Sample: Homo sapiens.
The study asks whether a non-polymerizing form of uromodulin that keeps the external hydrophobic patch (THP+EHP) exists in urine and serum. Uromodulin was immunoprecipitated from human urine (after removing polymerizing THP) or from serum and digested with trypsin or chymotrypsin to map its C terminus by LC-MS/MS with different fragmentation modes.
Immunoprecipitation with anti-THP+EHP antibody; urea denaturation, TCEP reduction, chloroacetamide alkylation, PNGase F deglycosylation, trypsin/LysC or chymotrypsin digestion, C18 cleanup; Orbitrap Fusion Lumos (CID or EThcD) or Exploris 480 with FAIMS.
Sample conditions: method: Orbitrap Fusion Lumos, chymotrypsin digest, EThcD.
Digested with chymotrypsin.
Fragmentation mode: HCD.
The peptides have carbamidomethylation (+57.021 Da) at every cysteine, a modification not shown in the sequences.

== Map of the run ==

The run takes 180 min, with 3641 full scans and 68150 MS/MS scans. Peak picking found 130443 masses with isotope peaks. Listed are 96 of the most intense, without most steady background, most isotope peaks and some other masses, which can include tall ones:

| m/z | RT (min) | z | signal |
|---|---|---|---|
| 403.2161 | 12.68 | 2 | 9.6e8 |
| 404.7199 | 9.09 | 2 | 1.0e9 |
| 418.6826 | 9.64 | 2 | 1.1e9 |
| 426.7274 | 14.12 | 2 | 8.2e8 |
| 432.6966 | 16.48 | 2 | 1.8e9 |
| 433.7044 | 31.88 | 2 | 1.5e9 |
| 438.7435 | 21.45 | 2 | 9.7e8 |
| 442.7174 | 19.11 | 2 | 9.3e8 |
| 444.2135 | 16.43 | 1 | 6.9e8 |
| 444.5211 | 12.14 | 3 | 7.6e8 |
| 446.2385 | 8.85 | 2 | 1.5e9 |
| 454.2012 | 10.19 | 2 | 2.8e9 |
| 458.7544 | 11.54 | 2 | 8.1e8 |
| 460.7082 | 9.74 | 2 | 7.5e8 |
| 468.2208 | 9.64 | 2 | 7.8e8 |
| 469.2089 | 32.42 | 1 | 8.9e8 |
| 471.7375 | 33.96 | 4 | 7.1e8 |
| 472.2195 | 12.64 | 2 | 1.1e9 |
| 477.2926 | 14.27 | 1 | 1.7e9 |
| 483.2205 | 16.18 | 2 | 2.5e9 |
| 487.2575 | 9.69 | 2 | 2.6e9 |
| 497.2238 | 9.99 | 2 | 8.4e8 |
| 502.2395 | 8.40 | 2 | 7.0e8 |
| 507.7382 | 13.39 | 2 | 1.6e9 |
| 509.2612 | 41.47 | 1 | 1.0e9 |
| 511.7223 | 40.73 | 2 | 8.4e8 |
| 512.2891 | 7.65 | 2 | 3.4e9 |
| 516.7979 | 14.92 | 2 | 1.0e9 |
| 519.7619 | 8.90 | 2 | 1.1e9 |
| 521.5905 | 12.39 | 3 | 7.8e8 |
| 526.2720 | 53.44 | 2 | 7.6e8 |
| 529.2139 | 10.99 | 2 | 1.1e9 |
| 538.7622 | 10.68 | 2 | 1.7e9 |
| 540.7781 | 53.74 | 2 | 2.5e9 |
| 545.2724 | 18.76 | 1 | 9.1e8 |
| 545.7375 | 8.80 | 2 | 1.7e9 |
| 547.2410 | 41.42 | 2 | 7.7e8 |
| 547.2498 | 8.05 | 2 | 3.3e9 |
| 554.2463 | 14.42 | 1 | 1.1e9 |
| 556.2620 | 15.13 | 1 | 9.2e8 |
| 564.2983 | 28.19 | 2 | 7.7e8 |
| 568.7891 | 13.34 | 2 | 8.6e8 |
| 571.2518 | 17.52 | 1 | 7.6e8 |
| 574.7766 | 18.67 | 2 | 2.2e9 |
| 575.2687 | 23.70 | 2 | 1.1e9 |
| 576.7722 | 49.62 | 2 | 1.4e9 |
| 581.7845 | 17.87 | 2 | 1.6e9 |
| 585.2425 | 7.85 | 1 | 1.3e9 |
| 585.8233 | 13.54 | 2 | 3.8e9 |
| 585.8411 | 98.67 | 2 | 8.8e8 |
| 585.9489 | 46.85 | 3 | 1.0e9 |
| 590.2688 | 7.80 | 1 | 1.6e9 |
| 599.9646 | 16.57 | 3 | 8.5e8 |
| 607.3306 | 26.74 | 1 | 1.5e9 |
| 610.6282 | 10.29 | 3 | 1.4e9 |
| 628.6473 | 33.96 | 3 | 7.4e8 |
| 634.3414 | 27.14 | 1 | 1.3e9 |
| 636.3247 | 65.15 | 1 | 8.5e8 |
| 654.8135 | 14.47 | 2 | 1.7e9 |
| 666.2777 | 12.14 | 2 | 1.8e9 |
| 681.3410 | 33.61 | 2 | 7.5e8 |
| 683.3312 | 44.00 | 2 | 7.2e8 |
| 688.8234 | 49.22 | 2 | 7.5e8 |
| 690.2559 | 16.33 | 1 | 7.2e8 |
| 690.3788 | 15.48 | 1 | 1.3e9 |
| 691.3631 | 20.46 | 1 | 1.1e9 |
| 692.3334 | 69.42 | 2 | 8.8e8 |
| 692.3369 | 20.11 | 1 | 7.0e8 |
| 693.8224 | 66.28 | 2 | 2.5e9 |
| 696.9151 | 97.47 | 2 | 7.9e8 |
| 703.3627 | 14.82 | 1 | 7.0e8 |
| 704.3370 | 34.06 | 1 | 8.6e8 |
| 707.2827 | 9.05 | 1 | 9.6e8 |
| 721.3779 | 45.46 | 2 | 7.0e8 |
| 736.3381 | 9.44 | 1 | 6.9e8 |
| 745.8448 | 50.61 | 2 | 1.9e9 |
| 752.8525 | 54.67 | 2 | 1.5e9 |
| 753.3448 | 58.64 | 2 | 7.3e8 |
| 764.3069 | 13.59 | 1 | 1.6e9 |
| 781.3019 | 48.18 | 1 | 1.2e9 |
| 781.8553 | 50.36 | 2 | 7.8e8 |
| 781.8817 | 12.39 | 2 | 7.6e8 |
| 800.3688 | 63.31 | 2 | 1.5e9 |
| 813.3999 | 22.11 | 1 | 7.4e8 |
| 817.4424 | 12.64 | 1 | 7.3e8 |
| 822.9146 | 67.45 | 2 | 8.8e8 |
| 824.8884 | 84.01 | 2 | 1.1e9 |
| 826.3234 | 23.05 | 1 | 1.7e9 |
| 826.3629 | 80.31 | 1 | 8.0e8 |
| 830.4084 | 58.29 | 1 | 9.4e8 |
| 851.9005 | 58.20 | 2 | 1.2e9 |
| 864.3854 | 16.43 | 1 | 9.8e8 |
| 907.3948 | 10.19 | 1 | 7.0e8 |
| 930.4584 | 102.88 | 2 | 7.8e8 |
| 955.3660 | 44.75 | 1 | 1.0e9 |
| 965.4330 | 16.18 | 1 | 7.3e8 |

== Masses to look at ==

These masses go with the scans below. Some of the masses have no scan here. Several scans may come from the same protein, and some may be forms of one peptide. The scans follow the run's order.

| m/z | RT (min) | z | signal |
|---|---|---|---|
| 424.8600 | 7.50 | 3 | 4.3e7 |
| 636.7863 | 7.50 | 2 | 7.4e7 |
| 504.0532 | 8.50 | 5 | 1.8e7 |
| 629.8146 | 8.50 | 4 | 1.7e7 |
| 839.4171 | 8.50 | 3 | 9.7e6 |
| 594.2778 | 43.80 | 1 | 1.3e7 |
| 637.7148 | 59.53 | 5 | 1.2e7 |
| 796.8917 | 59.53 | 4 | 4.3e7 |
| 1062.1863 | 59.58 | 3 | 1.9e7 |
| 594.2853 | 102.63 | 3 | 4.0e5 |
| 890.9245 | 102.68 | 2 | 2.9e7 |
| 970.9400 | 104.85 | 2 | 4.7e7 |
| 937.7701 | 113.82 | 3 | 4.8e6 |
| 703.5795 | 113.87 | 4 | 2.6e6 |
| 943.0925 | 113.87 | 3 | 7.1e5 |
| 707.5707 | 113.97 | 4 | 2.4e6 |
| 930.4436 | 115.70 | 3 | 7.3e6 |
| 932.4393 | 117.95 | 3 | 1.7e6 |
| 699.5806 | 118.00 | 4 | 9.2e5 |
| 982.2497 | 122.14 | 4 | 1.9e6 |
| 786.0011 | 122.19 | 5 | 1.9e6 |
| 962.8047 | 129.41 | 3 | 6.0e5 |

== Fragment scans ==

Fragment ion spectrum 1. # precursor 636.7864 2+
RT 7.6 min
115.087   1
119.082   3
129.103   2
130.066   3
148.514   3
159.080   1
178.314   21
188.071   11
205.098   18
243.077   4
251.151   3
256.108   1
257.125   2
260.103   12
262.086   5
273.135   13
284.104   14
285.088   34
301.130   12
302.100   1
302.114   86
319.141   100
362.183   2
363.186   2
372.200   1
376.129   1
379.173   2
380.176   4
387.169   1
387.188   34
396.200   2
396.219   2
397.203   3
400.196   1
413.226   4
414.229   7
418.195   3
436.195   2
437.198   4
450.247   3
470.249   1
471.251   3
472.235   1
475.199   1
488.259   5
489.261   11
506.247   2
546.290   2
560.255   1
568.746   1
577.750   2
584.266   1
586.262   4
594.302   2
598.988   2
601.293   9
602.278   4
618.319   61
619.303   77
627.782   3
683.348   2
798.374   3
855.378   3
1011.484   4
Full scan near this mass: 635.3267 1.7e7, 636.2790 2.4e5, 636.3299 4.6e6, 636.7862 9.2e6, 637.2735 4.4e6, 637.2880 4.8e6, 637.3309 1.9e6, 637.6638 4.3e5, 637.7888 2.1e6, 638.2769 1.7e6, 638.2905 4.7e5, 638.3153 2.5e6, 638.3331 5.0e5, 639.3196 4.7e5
Labelled peaks:
mz,ion
418.195,y4
546.290,y5 +K
683.348,y6 +H
798.374,y7 +D
1011.484,y9 +NV
506.247,y9^2
586.262,y10^2 +C
262.086,b2 +TC
376.129,b3 +N
475.199,b4 +V
855.378,b7 +DHK
577.750,y10-NH3^2
568.746,b10-NH3^2
627.782,prec-H2O^2
Putative peptide: TCNVDHKPSNT (confidence 0.90)
Source protein: Immunoglobulin heavy constant gamma 2 (IGHG2, P01859) (or a close relative)

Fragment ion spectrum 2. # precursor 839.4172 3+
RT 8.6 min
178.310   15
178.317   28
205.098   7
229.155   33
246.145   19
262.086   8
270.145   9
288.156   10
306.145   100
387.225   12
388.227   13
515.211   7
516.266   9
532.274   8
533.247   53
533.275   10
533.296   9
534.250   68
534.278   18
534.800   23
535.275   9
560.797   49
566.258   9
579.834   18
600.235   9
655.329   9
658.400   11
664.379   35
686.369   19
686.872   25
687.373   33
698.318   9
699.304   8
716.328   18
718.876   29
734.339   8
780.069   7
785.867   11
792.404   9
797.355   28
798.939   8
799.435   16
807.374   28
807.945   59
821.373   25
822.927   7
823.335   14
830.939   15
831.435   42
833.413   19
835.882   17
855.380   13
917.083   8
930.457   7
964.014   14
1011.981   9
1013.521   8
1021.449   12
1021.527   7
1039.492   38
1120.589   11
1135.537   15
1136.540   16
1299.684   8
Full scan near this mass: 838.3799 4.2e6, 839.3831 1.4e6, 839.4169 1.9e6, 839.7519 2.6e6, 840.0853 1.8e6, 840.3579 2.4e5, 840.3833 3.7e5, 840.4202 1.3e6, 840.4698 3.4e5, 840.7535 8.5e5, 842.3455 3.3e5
Labelled peaks:
mz,ion
792.404,y6
831.435,y14^2
964.014,y16^2 +HK
1021.527,y17^2 +D
262.086,b2 +TC
855.380,b7
822.927,y14-NH3^2
1021.449,b9-H2O
833.413,prec-H2O^3
Putative peptide: TCNVDHKPSNTKVDKTVERKC (confidence 0.90)
Source protein: Immunoglobulin heavy constant gamma 2 (IGHG2, P01859)

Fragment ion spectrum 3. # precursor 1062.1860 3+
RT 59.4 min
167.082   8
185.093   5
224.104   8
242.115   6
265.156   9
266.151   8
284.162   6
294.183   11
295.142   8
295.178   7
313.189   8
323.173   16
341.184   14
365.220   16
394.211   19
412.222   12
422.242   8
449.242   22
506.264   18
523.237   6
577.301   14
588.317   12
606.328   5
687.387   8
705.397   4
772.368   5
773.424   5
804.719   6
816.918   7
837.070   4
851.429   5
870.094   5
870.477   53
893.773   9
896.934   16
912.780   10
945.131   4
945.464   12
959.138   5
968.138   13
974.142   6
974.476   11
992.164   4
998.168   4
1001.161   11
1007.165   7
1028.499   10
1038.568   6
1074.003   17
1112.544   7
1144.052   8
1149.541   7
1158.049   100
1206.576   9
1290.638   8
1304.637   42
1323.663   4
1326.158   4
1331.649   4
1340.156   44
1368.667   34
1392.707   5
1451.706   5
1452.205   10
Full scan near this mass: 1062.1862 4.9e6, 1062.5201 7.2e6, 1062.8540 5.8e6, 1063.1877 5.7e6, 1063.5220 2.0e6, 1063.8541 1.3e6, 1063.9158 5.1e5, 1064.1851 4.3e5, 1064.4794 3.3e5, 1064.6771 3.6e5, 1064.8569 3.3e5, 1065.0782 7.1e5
Labelled peaks:
mz,ion
265.156,y2 +VF
449.242,y4 +PS
506.264,y5 +G
577.301,y6 +A
773.424,y8 +PV
870.477,y9 +P
1038.568,y11 +PA
1392.707,y14 +PPC
816.918,b13^2
896.934,b14^2 +C
945.464,b15^2 +P
1074.003,b17^2 +PC
1158.049,b19^2 +PA
1206.576,b20^2 +P
1304.637,b22^2 +PV
1340.156,b23^2 +A
1368.667,b24^2 +G
1149.541,b19-NH3^2
1331.649,b23-NH3^2
1451.706,b26-H2O^2
1452.205,b26-NH3^2
167.082,int PS-H2O
185.093,int PS
224.104,int GPS-H2O
242.115,int GPS
266.151,int PAP
284.162,int PSV
294.183,int PPV
341.184,int GPSV
365.220,int APPV
422.242,int PPVAG
523.237,int PPCPA
Putative peptide: KVDKTVERKCCVECPPCPAPPVAGPSVF (confidence 0.90)
Source protein: Immunoglobulin heavy constant gamma 2 (IGHG2, P01859)

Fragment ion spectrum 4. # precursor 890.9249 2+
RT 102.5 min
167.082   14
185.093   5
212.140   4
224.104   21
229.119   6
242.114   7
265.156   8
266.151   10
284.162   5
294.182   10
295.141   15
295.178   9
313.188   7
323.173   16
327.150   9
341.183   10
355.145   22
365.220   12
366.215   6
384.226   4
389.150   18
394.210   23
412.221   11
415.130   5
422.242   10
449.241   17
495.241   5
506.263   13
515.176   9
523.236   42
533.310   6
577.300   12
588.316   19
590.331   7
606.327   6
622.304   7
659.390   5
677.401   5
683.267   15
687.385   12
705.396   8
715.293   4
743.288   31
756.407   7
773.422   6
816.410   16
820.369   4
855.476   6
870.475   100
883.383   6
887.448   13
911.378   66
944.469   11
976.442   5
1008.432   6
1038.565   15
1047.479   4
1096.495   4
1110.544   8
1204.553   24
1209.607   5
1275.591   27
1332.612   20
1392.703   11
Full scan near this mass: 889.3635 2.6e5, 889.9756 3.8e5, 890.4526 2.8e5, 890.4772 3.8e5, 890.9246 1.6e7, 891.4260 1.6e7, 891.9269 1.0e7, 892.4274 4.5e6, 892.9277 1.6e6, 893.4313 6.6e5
Relative to scan 3, the neutral mass is about 1403.70 Da lighter. Recurring here: that scan's y2, y4, y5, y6, y8, y9, y11 and y14.
Labelled peaks:
mz,ion
265.156,y2 +VF
449.241,y4 +PS
506.263,y5 +G
577.300,y6 +A
773.422,y8 +PV
870.475,y9 +P
1038.565,y11 +PA
1392.703,y14 +PPC
229.119,b2 +VE
389.150,b3 +C
743.288,b6 +PPC
911.378,b8 +PA
1008.432,b9 +P
1204.553,b11 +PV
1275.591,b12 +A
1332.612,b13 +G
715.293,a6
883.383,a8
167.082,int PS-H2O
185.093,int PS
224.104,int GPS-H2O
242.114,int GPS
266.151,int PAP
284.162,int PSV
294.182,int PPV
341.183,int GPSV
355.145,int CPP
365.220,int APPV
422.242,int PPVAG
515.176,int CPPC
523.236,int PPCPA
533.310,int PAPPVA
Putative peptide: VECPPCPAPPVAGPSVF (confidence 0.99)
Source protein: Immunoglobulin heavy constant gamma 2 (IGHG2, P01859)

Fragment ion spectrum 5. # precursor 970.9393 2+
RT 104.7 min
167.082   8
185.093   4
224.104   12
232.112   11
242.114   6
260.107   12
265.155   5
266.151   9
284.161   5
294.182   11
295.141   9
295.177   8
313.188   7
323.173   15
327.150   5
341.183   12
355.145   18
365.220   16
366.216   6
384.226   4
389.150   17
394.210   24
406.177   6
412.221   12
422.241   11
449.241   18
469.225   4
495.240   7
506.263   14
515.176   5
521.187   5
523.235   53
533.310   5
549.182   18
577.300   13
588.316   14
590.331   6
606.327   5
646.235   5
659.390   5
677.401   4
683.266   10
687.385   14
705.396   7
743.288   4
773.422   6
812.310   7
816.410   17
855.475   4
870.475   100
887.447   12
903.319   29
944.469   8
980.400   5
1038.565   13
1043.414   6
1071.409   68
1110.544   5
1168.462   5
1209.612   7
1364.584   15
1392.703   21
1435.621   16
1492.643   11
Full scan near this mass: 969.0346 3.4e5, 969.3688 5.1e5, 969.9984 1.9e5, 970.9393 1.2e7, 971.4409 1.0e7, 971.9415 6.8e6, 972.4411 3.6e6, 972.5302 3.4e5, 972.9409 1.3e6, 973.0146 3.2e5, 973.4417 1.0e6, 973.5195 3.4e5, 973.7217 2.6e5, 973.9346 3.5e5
Against scan 4, the neutral mass is about 160.03 Da heavier. Shared peaks include scan 4's y2, y4, y5, y6, y8, y9, y11 and y14. Shifted by that mass: scan 4's b2 to 389.150 (b3 here), b3 to 549.182 (b4 here), b6 to 903.319 (b7 here), b8 to 1071.409 (b9 here), b9 to 1168.462 (b10 here).
Labelled peaks:
mz,ion
265.155,y2 +VF
449.241,y4 +PS
506.263,y5 +G
577.300,y6 +A
773.422,y8 +PV
870.475,y9 +P
1038.565,y11 +PA
1392.703,y14 +PPC
260.107,b2 +CV
389.150,b3 +E
549.182,b4 +C
646.235,b5 +P
743.288,b6 +P
903.319,b7 +C
1071.409,b9 +PA
1168.462,b10 +P
1364.584,b12 +PV
1435.621,b13 +A
1492.643,b14 +G
232.112,a2
521.187,a4
1043.414,a9
167.082,int PS-H2O
185.093,int PS
224.104,int GPS-H2O
242.114,int GPS
266.151,int PAP
284.161,int PSV
294.182,int PPV
341.183,int GPSV
355.145,int CPP
365.220,int APPV
422.241,int PPVAG
515.176,int CPPC
523.235,int PPCPA
533.310,int PAPPVA
Putative peptide: CVECPPCPAPPVAGPSVF (confidence 0.99)
Source protein: Immunoglobulin heavy constant gamma 2 (IGHG2, P01859)

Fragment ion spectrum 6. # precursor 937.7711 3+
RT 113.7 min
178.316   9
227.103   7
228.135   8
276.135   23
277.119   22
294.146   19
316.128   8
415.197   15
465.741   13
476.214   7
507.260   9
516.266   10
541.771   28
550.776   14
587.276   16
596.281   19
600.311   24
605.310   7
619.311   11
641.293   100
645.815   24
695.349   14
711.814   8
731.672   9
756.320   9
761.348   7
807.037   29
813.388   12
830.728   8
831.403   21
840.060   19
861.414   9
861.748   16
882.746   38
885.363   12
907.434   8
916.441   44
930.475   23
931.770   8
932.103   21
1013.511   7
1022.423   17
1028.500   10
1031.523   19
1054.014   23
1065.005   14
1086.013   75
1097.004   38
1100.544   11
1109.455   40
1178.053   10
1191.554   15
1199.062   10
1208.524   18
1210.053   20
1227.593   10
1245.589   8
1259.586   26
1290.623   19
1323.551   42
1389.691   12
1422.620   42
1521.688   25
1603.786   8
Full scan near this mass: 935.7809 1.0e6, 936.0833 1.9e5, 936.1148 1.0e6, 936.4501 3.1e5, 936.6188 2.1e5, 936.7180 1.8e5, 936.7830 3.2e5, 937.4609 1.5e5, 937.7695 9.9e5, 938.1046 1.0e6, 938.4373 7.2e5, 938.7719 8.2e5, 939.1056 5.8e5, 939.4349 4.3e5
Labelled peaks:
mz,ion
294.146,y2 +QF
641.293,y5 +PE[Cation:Na]V
756.320,y6 +D
885.363,y7 +E
1022.423,y8 +H
1109.455,y9 +S
1208.524,y10 +V
1323.551,y11 +D
1422.620,y12 +V
711.814,y12^2
1521.688,y13 +V
761.348,y13^2
605.310,b5
831.403,b7 +PE
930.475,b8 +V
465.741,b8^2
1031.523,b9 +T
516.266,b9^2
1191.554,b10 +C
596.281,b10^2
1290.623,b11 +V
645.815,b11^2
1389.691,b12 +V
695.349,b12^2
1603.786,b14 +VD
1028.500,b18^2
1086.013,b19^2 +D
1210.053,b21^2 +PE[Cation:Na]
1259.586,b22^2 +V
276.135,y2-H2O
277.119,y2-NH3
813.388,b7-H2O
1013.511,b9-H2O
507.260,b9-H2O^2
587.276,b10-H2O^2
916.441,prec-CH4SO^3
931.770,prec-H2O^3
932.103,prec-NH3^3
227.103,int PE
228.135,int VQ
476.214,int PE[Cation:Na]VQ
Putative peptide: M[Oxidation]ISRTPEVTCVVVDVSHEDPEVQF, carrying a sodium ion in place of a proton (+21.982 Da) at an undetermined site (confidence 0.90)
Source protein: Immunoglobulin heavy constant gamma 2 (IGHG2, P01859) (or a close relative)

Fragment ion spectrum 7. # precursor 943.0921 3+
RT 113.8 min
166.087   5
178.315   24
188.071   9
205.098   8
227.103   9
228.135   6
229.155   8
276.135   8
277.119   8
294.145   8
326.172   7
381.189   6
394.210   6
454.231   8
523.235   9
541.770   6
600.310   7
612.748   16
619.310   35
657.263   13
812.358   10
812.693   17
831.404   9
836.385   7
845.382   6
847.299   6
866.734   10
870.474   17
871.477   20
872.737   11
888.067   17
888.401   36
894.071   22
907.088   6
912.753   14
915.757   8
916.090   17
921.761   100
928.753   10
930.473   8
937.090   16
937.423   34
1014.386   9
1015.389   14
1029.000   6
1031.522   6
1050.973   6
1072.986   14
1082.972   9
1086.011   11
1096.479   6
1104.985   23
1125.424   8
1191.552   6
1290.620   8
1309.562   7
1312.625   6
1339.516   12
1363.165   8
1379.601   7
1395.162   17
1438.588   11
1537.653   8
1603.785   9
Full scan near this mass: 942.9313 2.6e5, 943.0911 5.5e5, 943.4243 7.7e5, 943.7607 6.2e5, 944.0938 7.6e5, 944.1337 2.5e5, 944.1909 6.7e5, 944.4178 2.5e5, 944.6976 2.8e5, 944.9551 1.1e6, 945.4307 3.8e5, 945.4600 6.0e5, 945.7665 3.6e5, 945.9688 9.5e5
Compared with scan 6, the neutral mass is about 15.96 Da heavier. The peaks in common include scan 6's b7, b8, b9, b10, b11, b14 and y2. Shifted by that mass: that scan's y9 to 1125.424, y11 to 1339.516, y12 to 1438.588, y13 to 1537.653.
Labelled peaks:
mz,ion
166.087,y1 +F
294.145,y2 +Q
619.310,y5 +PEV
1125.424,y9
612.748,y10^2 +V
1339.516,y11 +D
1438.588,y12 +V
1537.653,y13 +V
831.404,b7
930.473,b8 +V
1031.522,b9 +T
1191.552,b10 +C
1290.620,b11 +V
1603.785,b14 +VVD
1104.985,b19^2
276.135,y2-H2O
277.119,y2-NH3
1096.479,b19-NH3^2
921.761,prec-CH4SO^3
937.090,prec-H2O^3
937.423,prec-NH3^3
326.172,int PEV
454.231,int PEVQ
Putative peptide: M[Oxidation]ISRTPEVTCVVVDVSHEDPEVQF with a calcium ion in place of two protons (+37.947 Da); the site is not settled (confidence 0.85)
Source protein: Immunoglobulin heavy constant gamma 2 (IGHG2, P01859) (or a close relative)

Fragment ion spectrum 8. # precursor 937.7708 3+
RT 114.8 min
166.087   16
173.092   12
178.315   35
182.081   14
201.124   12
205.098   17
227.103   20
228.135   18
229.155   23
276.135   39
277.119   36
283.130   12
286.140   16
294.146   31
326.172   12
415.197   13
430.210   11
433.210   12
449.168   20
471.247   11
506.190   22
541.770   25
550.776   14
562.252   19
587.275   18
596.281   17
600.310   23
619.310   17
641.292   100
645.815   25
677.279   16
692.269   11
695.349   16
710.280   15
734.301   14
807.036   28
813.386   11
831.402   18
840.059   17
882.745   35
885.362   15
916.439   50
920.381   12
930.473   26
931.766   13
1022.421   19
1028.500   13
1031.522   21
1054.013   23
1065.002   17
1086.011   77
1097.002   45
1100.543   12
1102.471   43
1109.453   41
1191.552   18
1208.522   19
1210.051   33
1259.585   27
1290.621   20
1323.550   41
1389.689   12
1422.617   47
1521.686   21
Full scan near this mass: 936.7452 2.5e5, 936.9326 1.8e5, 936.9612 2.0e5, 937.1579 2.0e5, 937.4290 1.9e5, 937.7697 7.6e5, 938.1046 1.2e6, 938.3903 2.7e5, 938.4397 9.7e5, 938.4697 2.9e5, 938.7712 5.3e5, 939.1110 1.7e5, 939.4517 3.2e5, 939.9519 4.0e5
The same precursor as scan 6. Shared peaks include scan 6's y5, y7, y8, y9, y10, y11, y12 and y13.
Labelled peaks:
mz,ion
166.087,y1 +F
294.146,y2 +Q
641.292,y5 +PE[Cation:Na]V
885.362,y7 +ED
1022.421,y8 +H
1109.453,y9 +S
1208.522,y10 +V
1323.550,y11 +D
1422.617,y12 +V
1521.686,y13 +V
831.402,b7
930.473,b8 +V
1031.522,b9 +T
1191.552,b10 +C
596.281,b10^2
1290.621,b11 +V
645.815,b11^2
1389.689,b12 +V
695.349,b12^2
1028.500,b18^2
1086.011,b19^2 +D
1210.051,b21^2 +PE[Cation:Na]
1259.585,b22^2 +V
276.135,y2-H2O
277.119,y2-NH3
587.275,b10-H2O^2
916.439,prec-CH4SO^3
931.766,prec-H2O^3
201.124,int IS
227.103,int PE
228.135,int VQ
326.172,int PEV
Putative peptide: M[Oxidation]ISRTPEVTCVVVDVSHEDPEVQF, carrying a sodium ion in place of a proton (+21.982 Da) at an undetermined site (confidence 0.90)
Source protein: Immunoglobulin heavy constant gamma 2 (IGHG2, P01859) (or a close relative)

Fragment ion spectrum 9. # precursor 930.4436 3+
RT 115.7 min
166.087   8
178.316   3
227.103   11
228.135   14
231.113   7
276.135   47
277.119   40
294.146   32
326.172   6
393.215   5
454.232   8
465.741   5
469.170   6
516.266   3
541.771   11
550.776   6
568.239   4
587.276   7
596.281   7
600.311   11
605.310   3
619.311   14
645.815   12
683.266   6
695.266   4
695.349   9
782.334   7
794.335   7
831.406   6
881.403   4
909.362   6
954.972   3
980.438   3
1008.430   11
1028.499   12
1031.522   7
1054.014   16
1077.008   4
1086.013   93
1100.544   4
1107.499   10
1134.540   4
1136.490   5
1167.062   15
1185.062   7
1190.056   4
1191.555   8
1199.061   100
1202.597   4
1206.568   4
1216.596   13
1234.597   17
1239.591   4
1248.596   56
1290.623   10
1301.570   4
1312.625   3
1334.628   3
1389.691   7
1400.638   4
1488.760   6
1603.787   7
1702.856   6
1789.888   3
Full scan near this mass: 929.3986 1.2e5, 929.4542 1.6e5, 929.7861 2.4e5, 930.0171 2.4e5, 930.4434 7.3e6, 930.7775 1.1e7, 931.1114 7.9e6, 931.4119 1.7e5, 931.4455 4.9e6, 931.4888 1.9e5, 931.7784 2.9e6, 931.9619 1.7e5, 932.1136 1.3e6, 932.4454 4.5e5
Compared with scan 8, this peptide measures about 21.98 Da lighter. The peaks in common include that scan's b11, b11^2, b12, b12^2, b18^2, b19^2, y1 and y2. Moved by the same mass, divided by the ion's charge: scan 8's b21^2 to 1199.061, b22^2 to 1248.596, y5 to 619.311, y11 to 1301.570, y12 to 1400.638.
Labelled peaks:
mz,ion
166.087,y1 +F
294.146,y2 +Q
393.215,y3 +V
619.311,y5 +PE
1301.570,y11
1400.638,y12 +V
605.310,b5
831.406,b7 +PE
465.741,b8^2 +V
1031.522,b9 +T
516.266,b9^2
1191.555,b10 +C
596.281,b10^2
1290.623,b11 +V
645.815,b11^2
1389.691,b12 +V
695.349,b12^2
1488.760,b13 +V
1603.787,b14 +D
1702.856,b15 +V
1789.888,b16 +S
1028.499,b18^2 +HE
1086.013,b19^2 +D
1134.540,b20^2 +P
1199.061,b21^2 +E
1248.596,b22^2 +V
1312.625,b23^2 +Q
276.135,y2-H2O
277.119,y2-NH3
587.276,b10-H2O^2
954.972,b17-H2O^2
1077.008,b19-H2O^2
1190.056,b21-H2O^2
1239.591,b22-H2O^2
227.103,int PE
228.135,int VQ
326.172,int PEV
454.232,int PEVQ
469.170,int SHED
Putative peptide: M[Oxidation]ISRTPEVTCVVVDVSHEDPEVQF (confidence 0.99)
Source protein: Immunoglobulin heavy constant gamma 2 (IGHG2, P01859) (or a close relative)

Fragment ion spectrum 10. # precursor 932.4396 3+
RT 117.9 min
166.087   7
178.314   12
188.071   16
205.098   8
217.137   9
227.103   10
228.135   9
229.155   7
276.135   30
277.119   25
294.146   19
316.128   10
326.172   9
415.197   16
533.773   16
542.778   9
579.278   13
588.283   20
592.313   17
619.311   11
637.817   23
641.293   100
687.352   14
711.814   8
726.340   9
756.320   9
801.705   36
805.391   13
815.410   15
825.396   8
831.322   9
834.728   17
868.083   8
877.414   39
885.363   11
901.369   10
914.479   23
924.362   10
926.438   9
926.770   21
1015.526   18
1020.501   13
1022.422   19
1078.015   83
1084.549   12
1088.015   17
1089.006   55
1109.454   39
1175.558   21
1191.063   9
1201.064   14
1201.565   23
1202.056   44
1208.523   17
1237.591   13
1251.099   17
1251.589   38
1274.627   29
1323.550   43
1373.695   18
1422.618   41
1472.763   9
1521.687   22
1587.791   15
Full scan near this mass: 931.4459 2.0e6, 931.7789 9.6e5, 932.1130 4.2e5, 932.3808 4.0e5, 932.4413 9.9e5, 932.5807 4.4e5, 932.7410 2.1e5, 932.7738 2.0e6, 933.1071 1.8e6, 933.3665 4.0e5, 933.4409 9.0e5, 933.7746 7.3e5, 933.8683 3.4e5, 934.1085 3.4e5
Against scan 8, this peptide measures about 15.99 Da lighter. Shared peaks include scan 8's y5, y7, y8, y9, y10, y11, y12 and y13. Shifted by that mass, divided by the ion's charge: that scan's b7 to 815.410, b8 to 914.479, b9 to 1015.526, b10 to 1175.558, b10^2 to 588.283.
Labelled peaks:
mz,ion
166.087,y1 +F
294.146,y2 +Q
641.293,y5 +PE[Cation:Na]V
756.320,y6 +D
885.363,y7 +E
1022.422,y8 +H
1109.454,y9 +S
1208.523,y10 +V
1323.550,y11 +D
1422.618,y12 +V
711.814,y12^2
1521.687,y13 +V
815.410,b7
914.479,b8 +V
1015.526,b9 +T
1175.558,b10 +C
588.283,b10^2
1274.627,b11 +V
637.817,b11^2
1373.695,b12 +V
687.352,b12^2
1472.763,b13 +V
1587.791,b14 +D
1020.501,b18^2
1078.015,b19^2 +D
1202.056,b21^2 +PE[Cation:Na]
1251.589,b22^2 +V
276.135,y2-H2O
277.119,y2-NH3
579.278,b10-H2O^2
217.137,a2
926.438,prec-H2O^3
926.770,prec-NH3^3
227.103,int PE
228.135,int VQ
326.172,int PEV
Putative peptide: MISRTPEVTCVVVDVSHEDPEVQF plus a sodium ion in place of a proton (+21.982 Da), site not determined (confidence 0.90)
Source protein: Immunoglobulin heavy constant gamma 2 (IGHG2, P01859) (or a close relative)

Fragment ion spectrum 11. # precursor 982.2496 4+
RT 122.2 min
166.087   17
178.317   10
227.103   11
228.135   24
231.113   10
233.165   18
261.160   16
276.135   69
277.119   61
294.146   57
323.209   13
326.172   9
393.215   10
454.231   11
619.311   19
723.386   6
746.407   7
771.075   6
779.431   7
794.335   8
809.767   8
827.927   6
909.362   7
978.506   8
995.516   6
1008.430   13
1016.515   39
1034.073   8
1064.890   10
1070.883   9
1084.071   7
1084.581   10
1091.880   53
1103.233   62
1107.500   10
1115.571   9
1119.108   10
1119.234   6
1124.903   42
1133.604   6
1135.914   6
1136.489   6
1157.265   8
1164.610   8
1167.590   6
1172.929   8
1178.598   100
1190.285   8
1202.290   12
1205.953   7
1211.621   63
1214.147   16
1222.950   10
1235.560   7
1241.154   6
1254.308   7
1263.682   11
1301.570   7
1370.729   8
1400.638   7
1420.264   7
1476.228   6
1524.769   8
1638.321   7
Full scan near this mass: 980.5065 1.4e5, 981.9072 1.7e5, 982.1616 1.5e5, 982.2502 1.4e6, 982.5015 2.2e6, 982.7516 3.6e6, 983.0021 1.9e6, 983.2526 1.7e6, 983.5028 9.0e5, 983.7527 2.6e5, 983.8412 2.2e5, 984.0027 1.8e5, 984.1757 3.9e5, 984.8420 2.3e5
Relative to scan 9, this peptide measures about 1136.66 Da heavier. Shared peaks include that scan's y1, y2, y3, y5, y11 and y12. Shifted by that mass, divided by the ion's charge: scan 9's b8^2 to 1034.073 (b18^2 here), b10^2 to 1164.610 (b20^2 here), b11^2 to 1214.147 (b21^2 here), b12^2 to 1263.682 (b22^2 here).
Labelled peaks:
mz,ion
166.087,y1 +F
294.146,y2 +Q
393.215,y3 +V
619.311,y5 +PE
1301.570,y11
1400.638,y12 +V
261.160,b2 +LF
1034.073,b18^2
1164.610,b20^2 +TC
1214.147,b21^2 +V
809.767,b21^3
1263.682,b22^2 +V
1370.729,b24^2 +VD
1420.264,b25^2 +V
1064.890,b28^3 +SHE
1103.233,b29^3 +D
1178.598,b31^3 +PE
1211.621,b32^3 +V
1254.308,b33^3 +Q
276.135,y2-H2O
277.119,y2-NH3
233.165,a2
227.103,int PE
228.135,int VQ
323.209,int PPK
326.172,int PEV
454.231,int PEVQ
Putative peptide: LFPPKPKDTLM[Oxidation]ISRTPEVTCVVVDVSHEDPEVQF (confidence 0.90)
Source protein: Immunoglobulin heavy constant gamma 2 (IGHG2, P01859) (or a close relative)

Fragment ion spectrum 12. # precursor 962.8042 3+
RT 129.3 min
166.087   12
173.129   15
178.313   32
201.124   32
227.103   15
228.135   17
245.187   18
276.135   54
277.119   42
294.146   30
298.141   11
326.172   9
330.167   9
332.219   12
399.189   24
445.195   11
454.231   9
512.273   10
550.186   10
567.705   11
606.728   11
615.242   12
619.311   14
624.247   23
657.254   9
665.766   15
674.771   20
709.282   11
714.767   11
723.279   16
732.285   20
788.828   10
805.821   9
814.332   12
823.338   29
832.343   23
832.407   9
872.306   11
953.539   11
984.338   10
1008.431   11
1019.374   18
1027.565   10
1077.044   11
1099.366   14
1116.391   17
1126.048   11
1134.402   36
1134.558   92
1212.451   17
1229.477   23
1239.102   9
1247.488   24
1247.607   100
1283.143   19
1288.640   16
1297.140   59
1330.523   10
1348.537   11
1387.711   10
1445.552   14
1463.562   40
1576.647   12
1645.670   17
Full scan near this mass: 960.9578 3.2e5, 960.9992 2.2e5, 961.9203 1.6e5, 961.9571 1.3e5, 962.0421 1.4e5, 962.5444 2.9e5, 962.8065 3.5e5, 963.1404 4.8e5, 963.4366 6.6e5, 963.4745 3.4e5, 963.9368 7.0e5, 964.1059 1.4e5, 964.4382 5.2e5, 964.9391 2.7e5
Against scan 10, this peptide measures about 91.09 Da heavier. Recurring here: that scan's y1 and y2. Moved by the same mass, divided by the ion's charge: that scan's b21^2 to 1247.607 (b22^2 here), b22^2 to 1297.140 (b23^2 here).
Labelled peaks:
mz,ion
166.087,y1 +F
294.146,y2 +Q
619.311,y5 +PEV
1027.565,b9
1288.640,b11 +TC
1387.711,b12 +V
1077.044,b19^2
1134.558,b20^2 +D
1247.607,b22^2 +PE
1297.140,b23^2 +V
276.135,y2-H2O
277.119,y2-NH3
1126.048,b20-NH3^2
1239.102,b22-NH3^2
326.172,int PEV
330.167,int EVT
454.231,int PEVQ
Putative peptide: LMISRTPEVTCVVVDVSHEDPEVQF (confidence 0.90)
Source protein: Immunoglobulin heavy constant gamma 2 (IGHG2, P01859) (or a close relative)

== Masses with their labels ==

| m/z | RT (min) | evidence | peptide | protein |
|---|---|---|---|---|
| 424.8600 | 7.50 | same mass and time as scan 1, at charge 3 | TCNVDHKPSNT | IGHG2 (or a close relative) |
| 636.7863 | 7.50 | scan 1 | TCNVDHKPSNT | IGHG2 (or a close relative) |
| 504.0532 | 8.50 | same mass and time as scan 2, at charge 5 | TCNVDHKPSNTKVDKTVERKC | IGHG2 |
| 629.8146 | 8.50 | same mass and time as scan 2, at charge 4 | TCNVDHKPSNTKVDKTVERKC | IGHG2 |
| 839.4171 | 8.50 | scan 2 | TCNVDHKPSNTKVDKTVERKC | IGHG2 |
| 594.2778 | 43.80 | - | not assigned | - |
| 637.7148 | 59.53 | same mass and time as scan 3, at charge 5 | KVDKTVERKCCVECPPCPAPPVAGPSVF | IGHG2 |
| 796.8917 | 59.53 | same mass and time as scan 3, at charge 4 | KVDKTVERKCCVECPPCPAPPVAGPSVF | IGHG2 |
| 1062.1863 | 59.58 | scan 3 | KVDKTVERKCCVECPPCPAPPVAGPSVF | IGHG2 |
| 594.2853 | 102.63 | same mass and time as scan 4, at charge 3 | VECPPCPAPPVAGPSVF | IGHG2 |
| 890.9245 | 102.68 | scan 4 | VECPPCPAPPVAGPSVF | IGHG2 |
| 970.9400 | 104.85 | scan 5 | CVECPPCPAPPVAGPSVF | IGHG2 |
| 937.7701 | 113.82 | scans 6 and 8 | M[Oxidation]ISRTPEVTCVVVDVSHEDPEVQF plus a sodium ion in place of a proton (+21.982 Da), site not determined | IGHG2 (or a close relative) |
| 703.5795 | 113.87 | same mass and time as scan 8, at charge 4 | M[Oxidation]ISRTPEVTCVVVDVSHEDPEVQF + a sodium ion in place of a proton (+21.982 Da) (site open) | IGHG2 (or a close relative) |
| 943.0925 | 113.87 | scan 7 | M[Oxidation]ISRTPEVTCVVVDVSHEDPEVQF with a calcium ion in place of two protons (+37.947 Da); the site is not settled | IGHG2 (or a close relative) |
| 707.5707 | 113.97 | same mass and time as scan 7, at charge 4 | M[Oxidation]ISRTPEVTCVVVDVSHEDPEVQF with a calcium ion in place of two protons (+37.947 Da); the site is not settled | IGHG2 (or a close relative) |
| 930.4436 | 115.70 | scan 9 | M[Oxidation]ISRTPEVTCVVVDVSHEDPEVQF | IGHG2 (or a close relative) |
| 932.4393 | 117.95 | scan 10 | MISRTPEVTCVVVDVSHEDPEVQF + a sodium ion in place of a proton (+21.982 Da) (site open) | IGHG2 (or a close relative) |
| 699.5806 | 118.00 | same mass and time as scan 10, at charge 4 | MISRTPEVTCVVVDVSHEDPEVQF + a sodium ion in place of a proton (+21.982 Da) (site open) | IGHG2 (or a close relative) |
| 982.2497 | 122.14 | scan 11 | LFPPKPKDTLM[Oxidation]ISRTPEVTCVVVDVSHEDPEVQF | IGHG2 (or a close relative) |
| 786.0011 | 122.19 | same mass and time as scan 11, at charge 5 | LFPPKPKDTLM[Oxidation]ISRTPEVTCVVVDVSHEDPEVQF | IGHG2 (or a close relative) |
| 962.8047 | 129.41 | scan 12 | LMISRTPEVTCVVVDVSHEDPEVQF | IGHG2 (or a close relative) |

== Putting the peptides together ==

- Scans 1, 2, 3, 4, 5, 6, 7, 8, 9, 10, 11 and 12: 8 peptides of Immunoglobulin heavy constant gamma 2 (IGHG2, P01859). These scans cover residues 82-154 of its 395 residues. 4 of the peptides could also come from a close relative.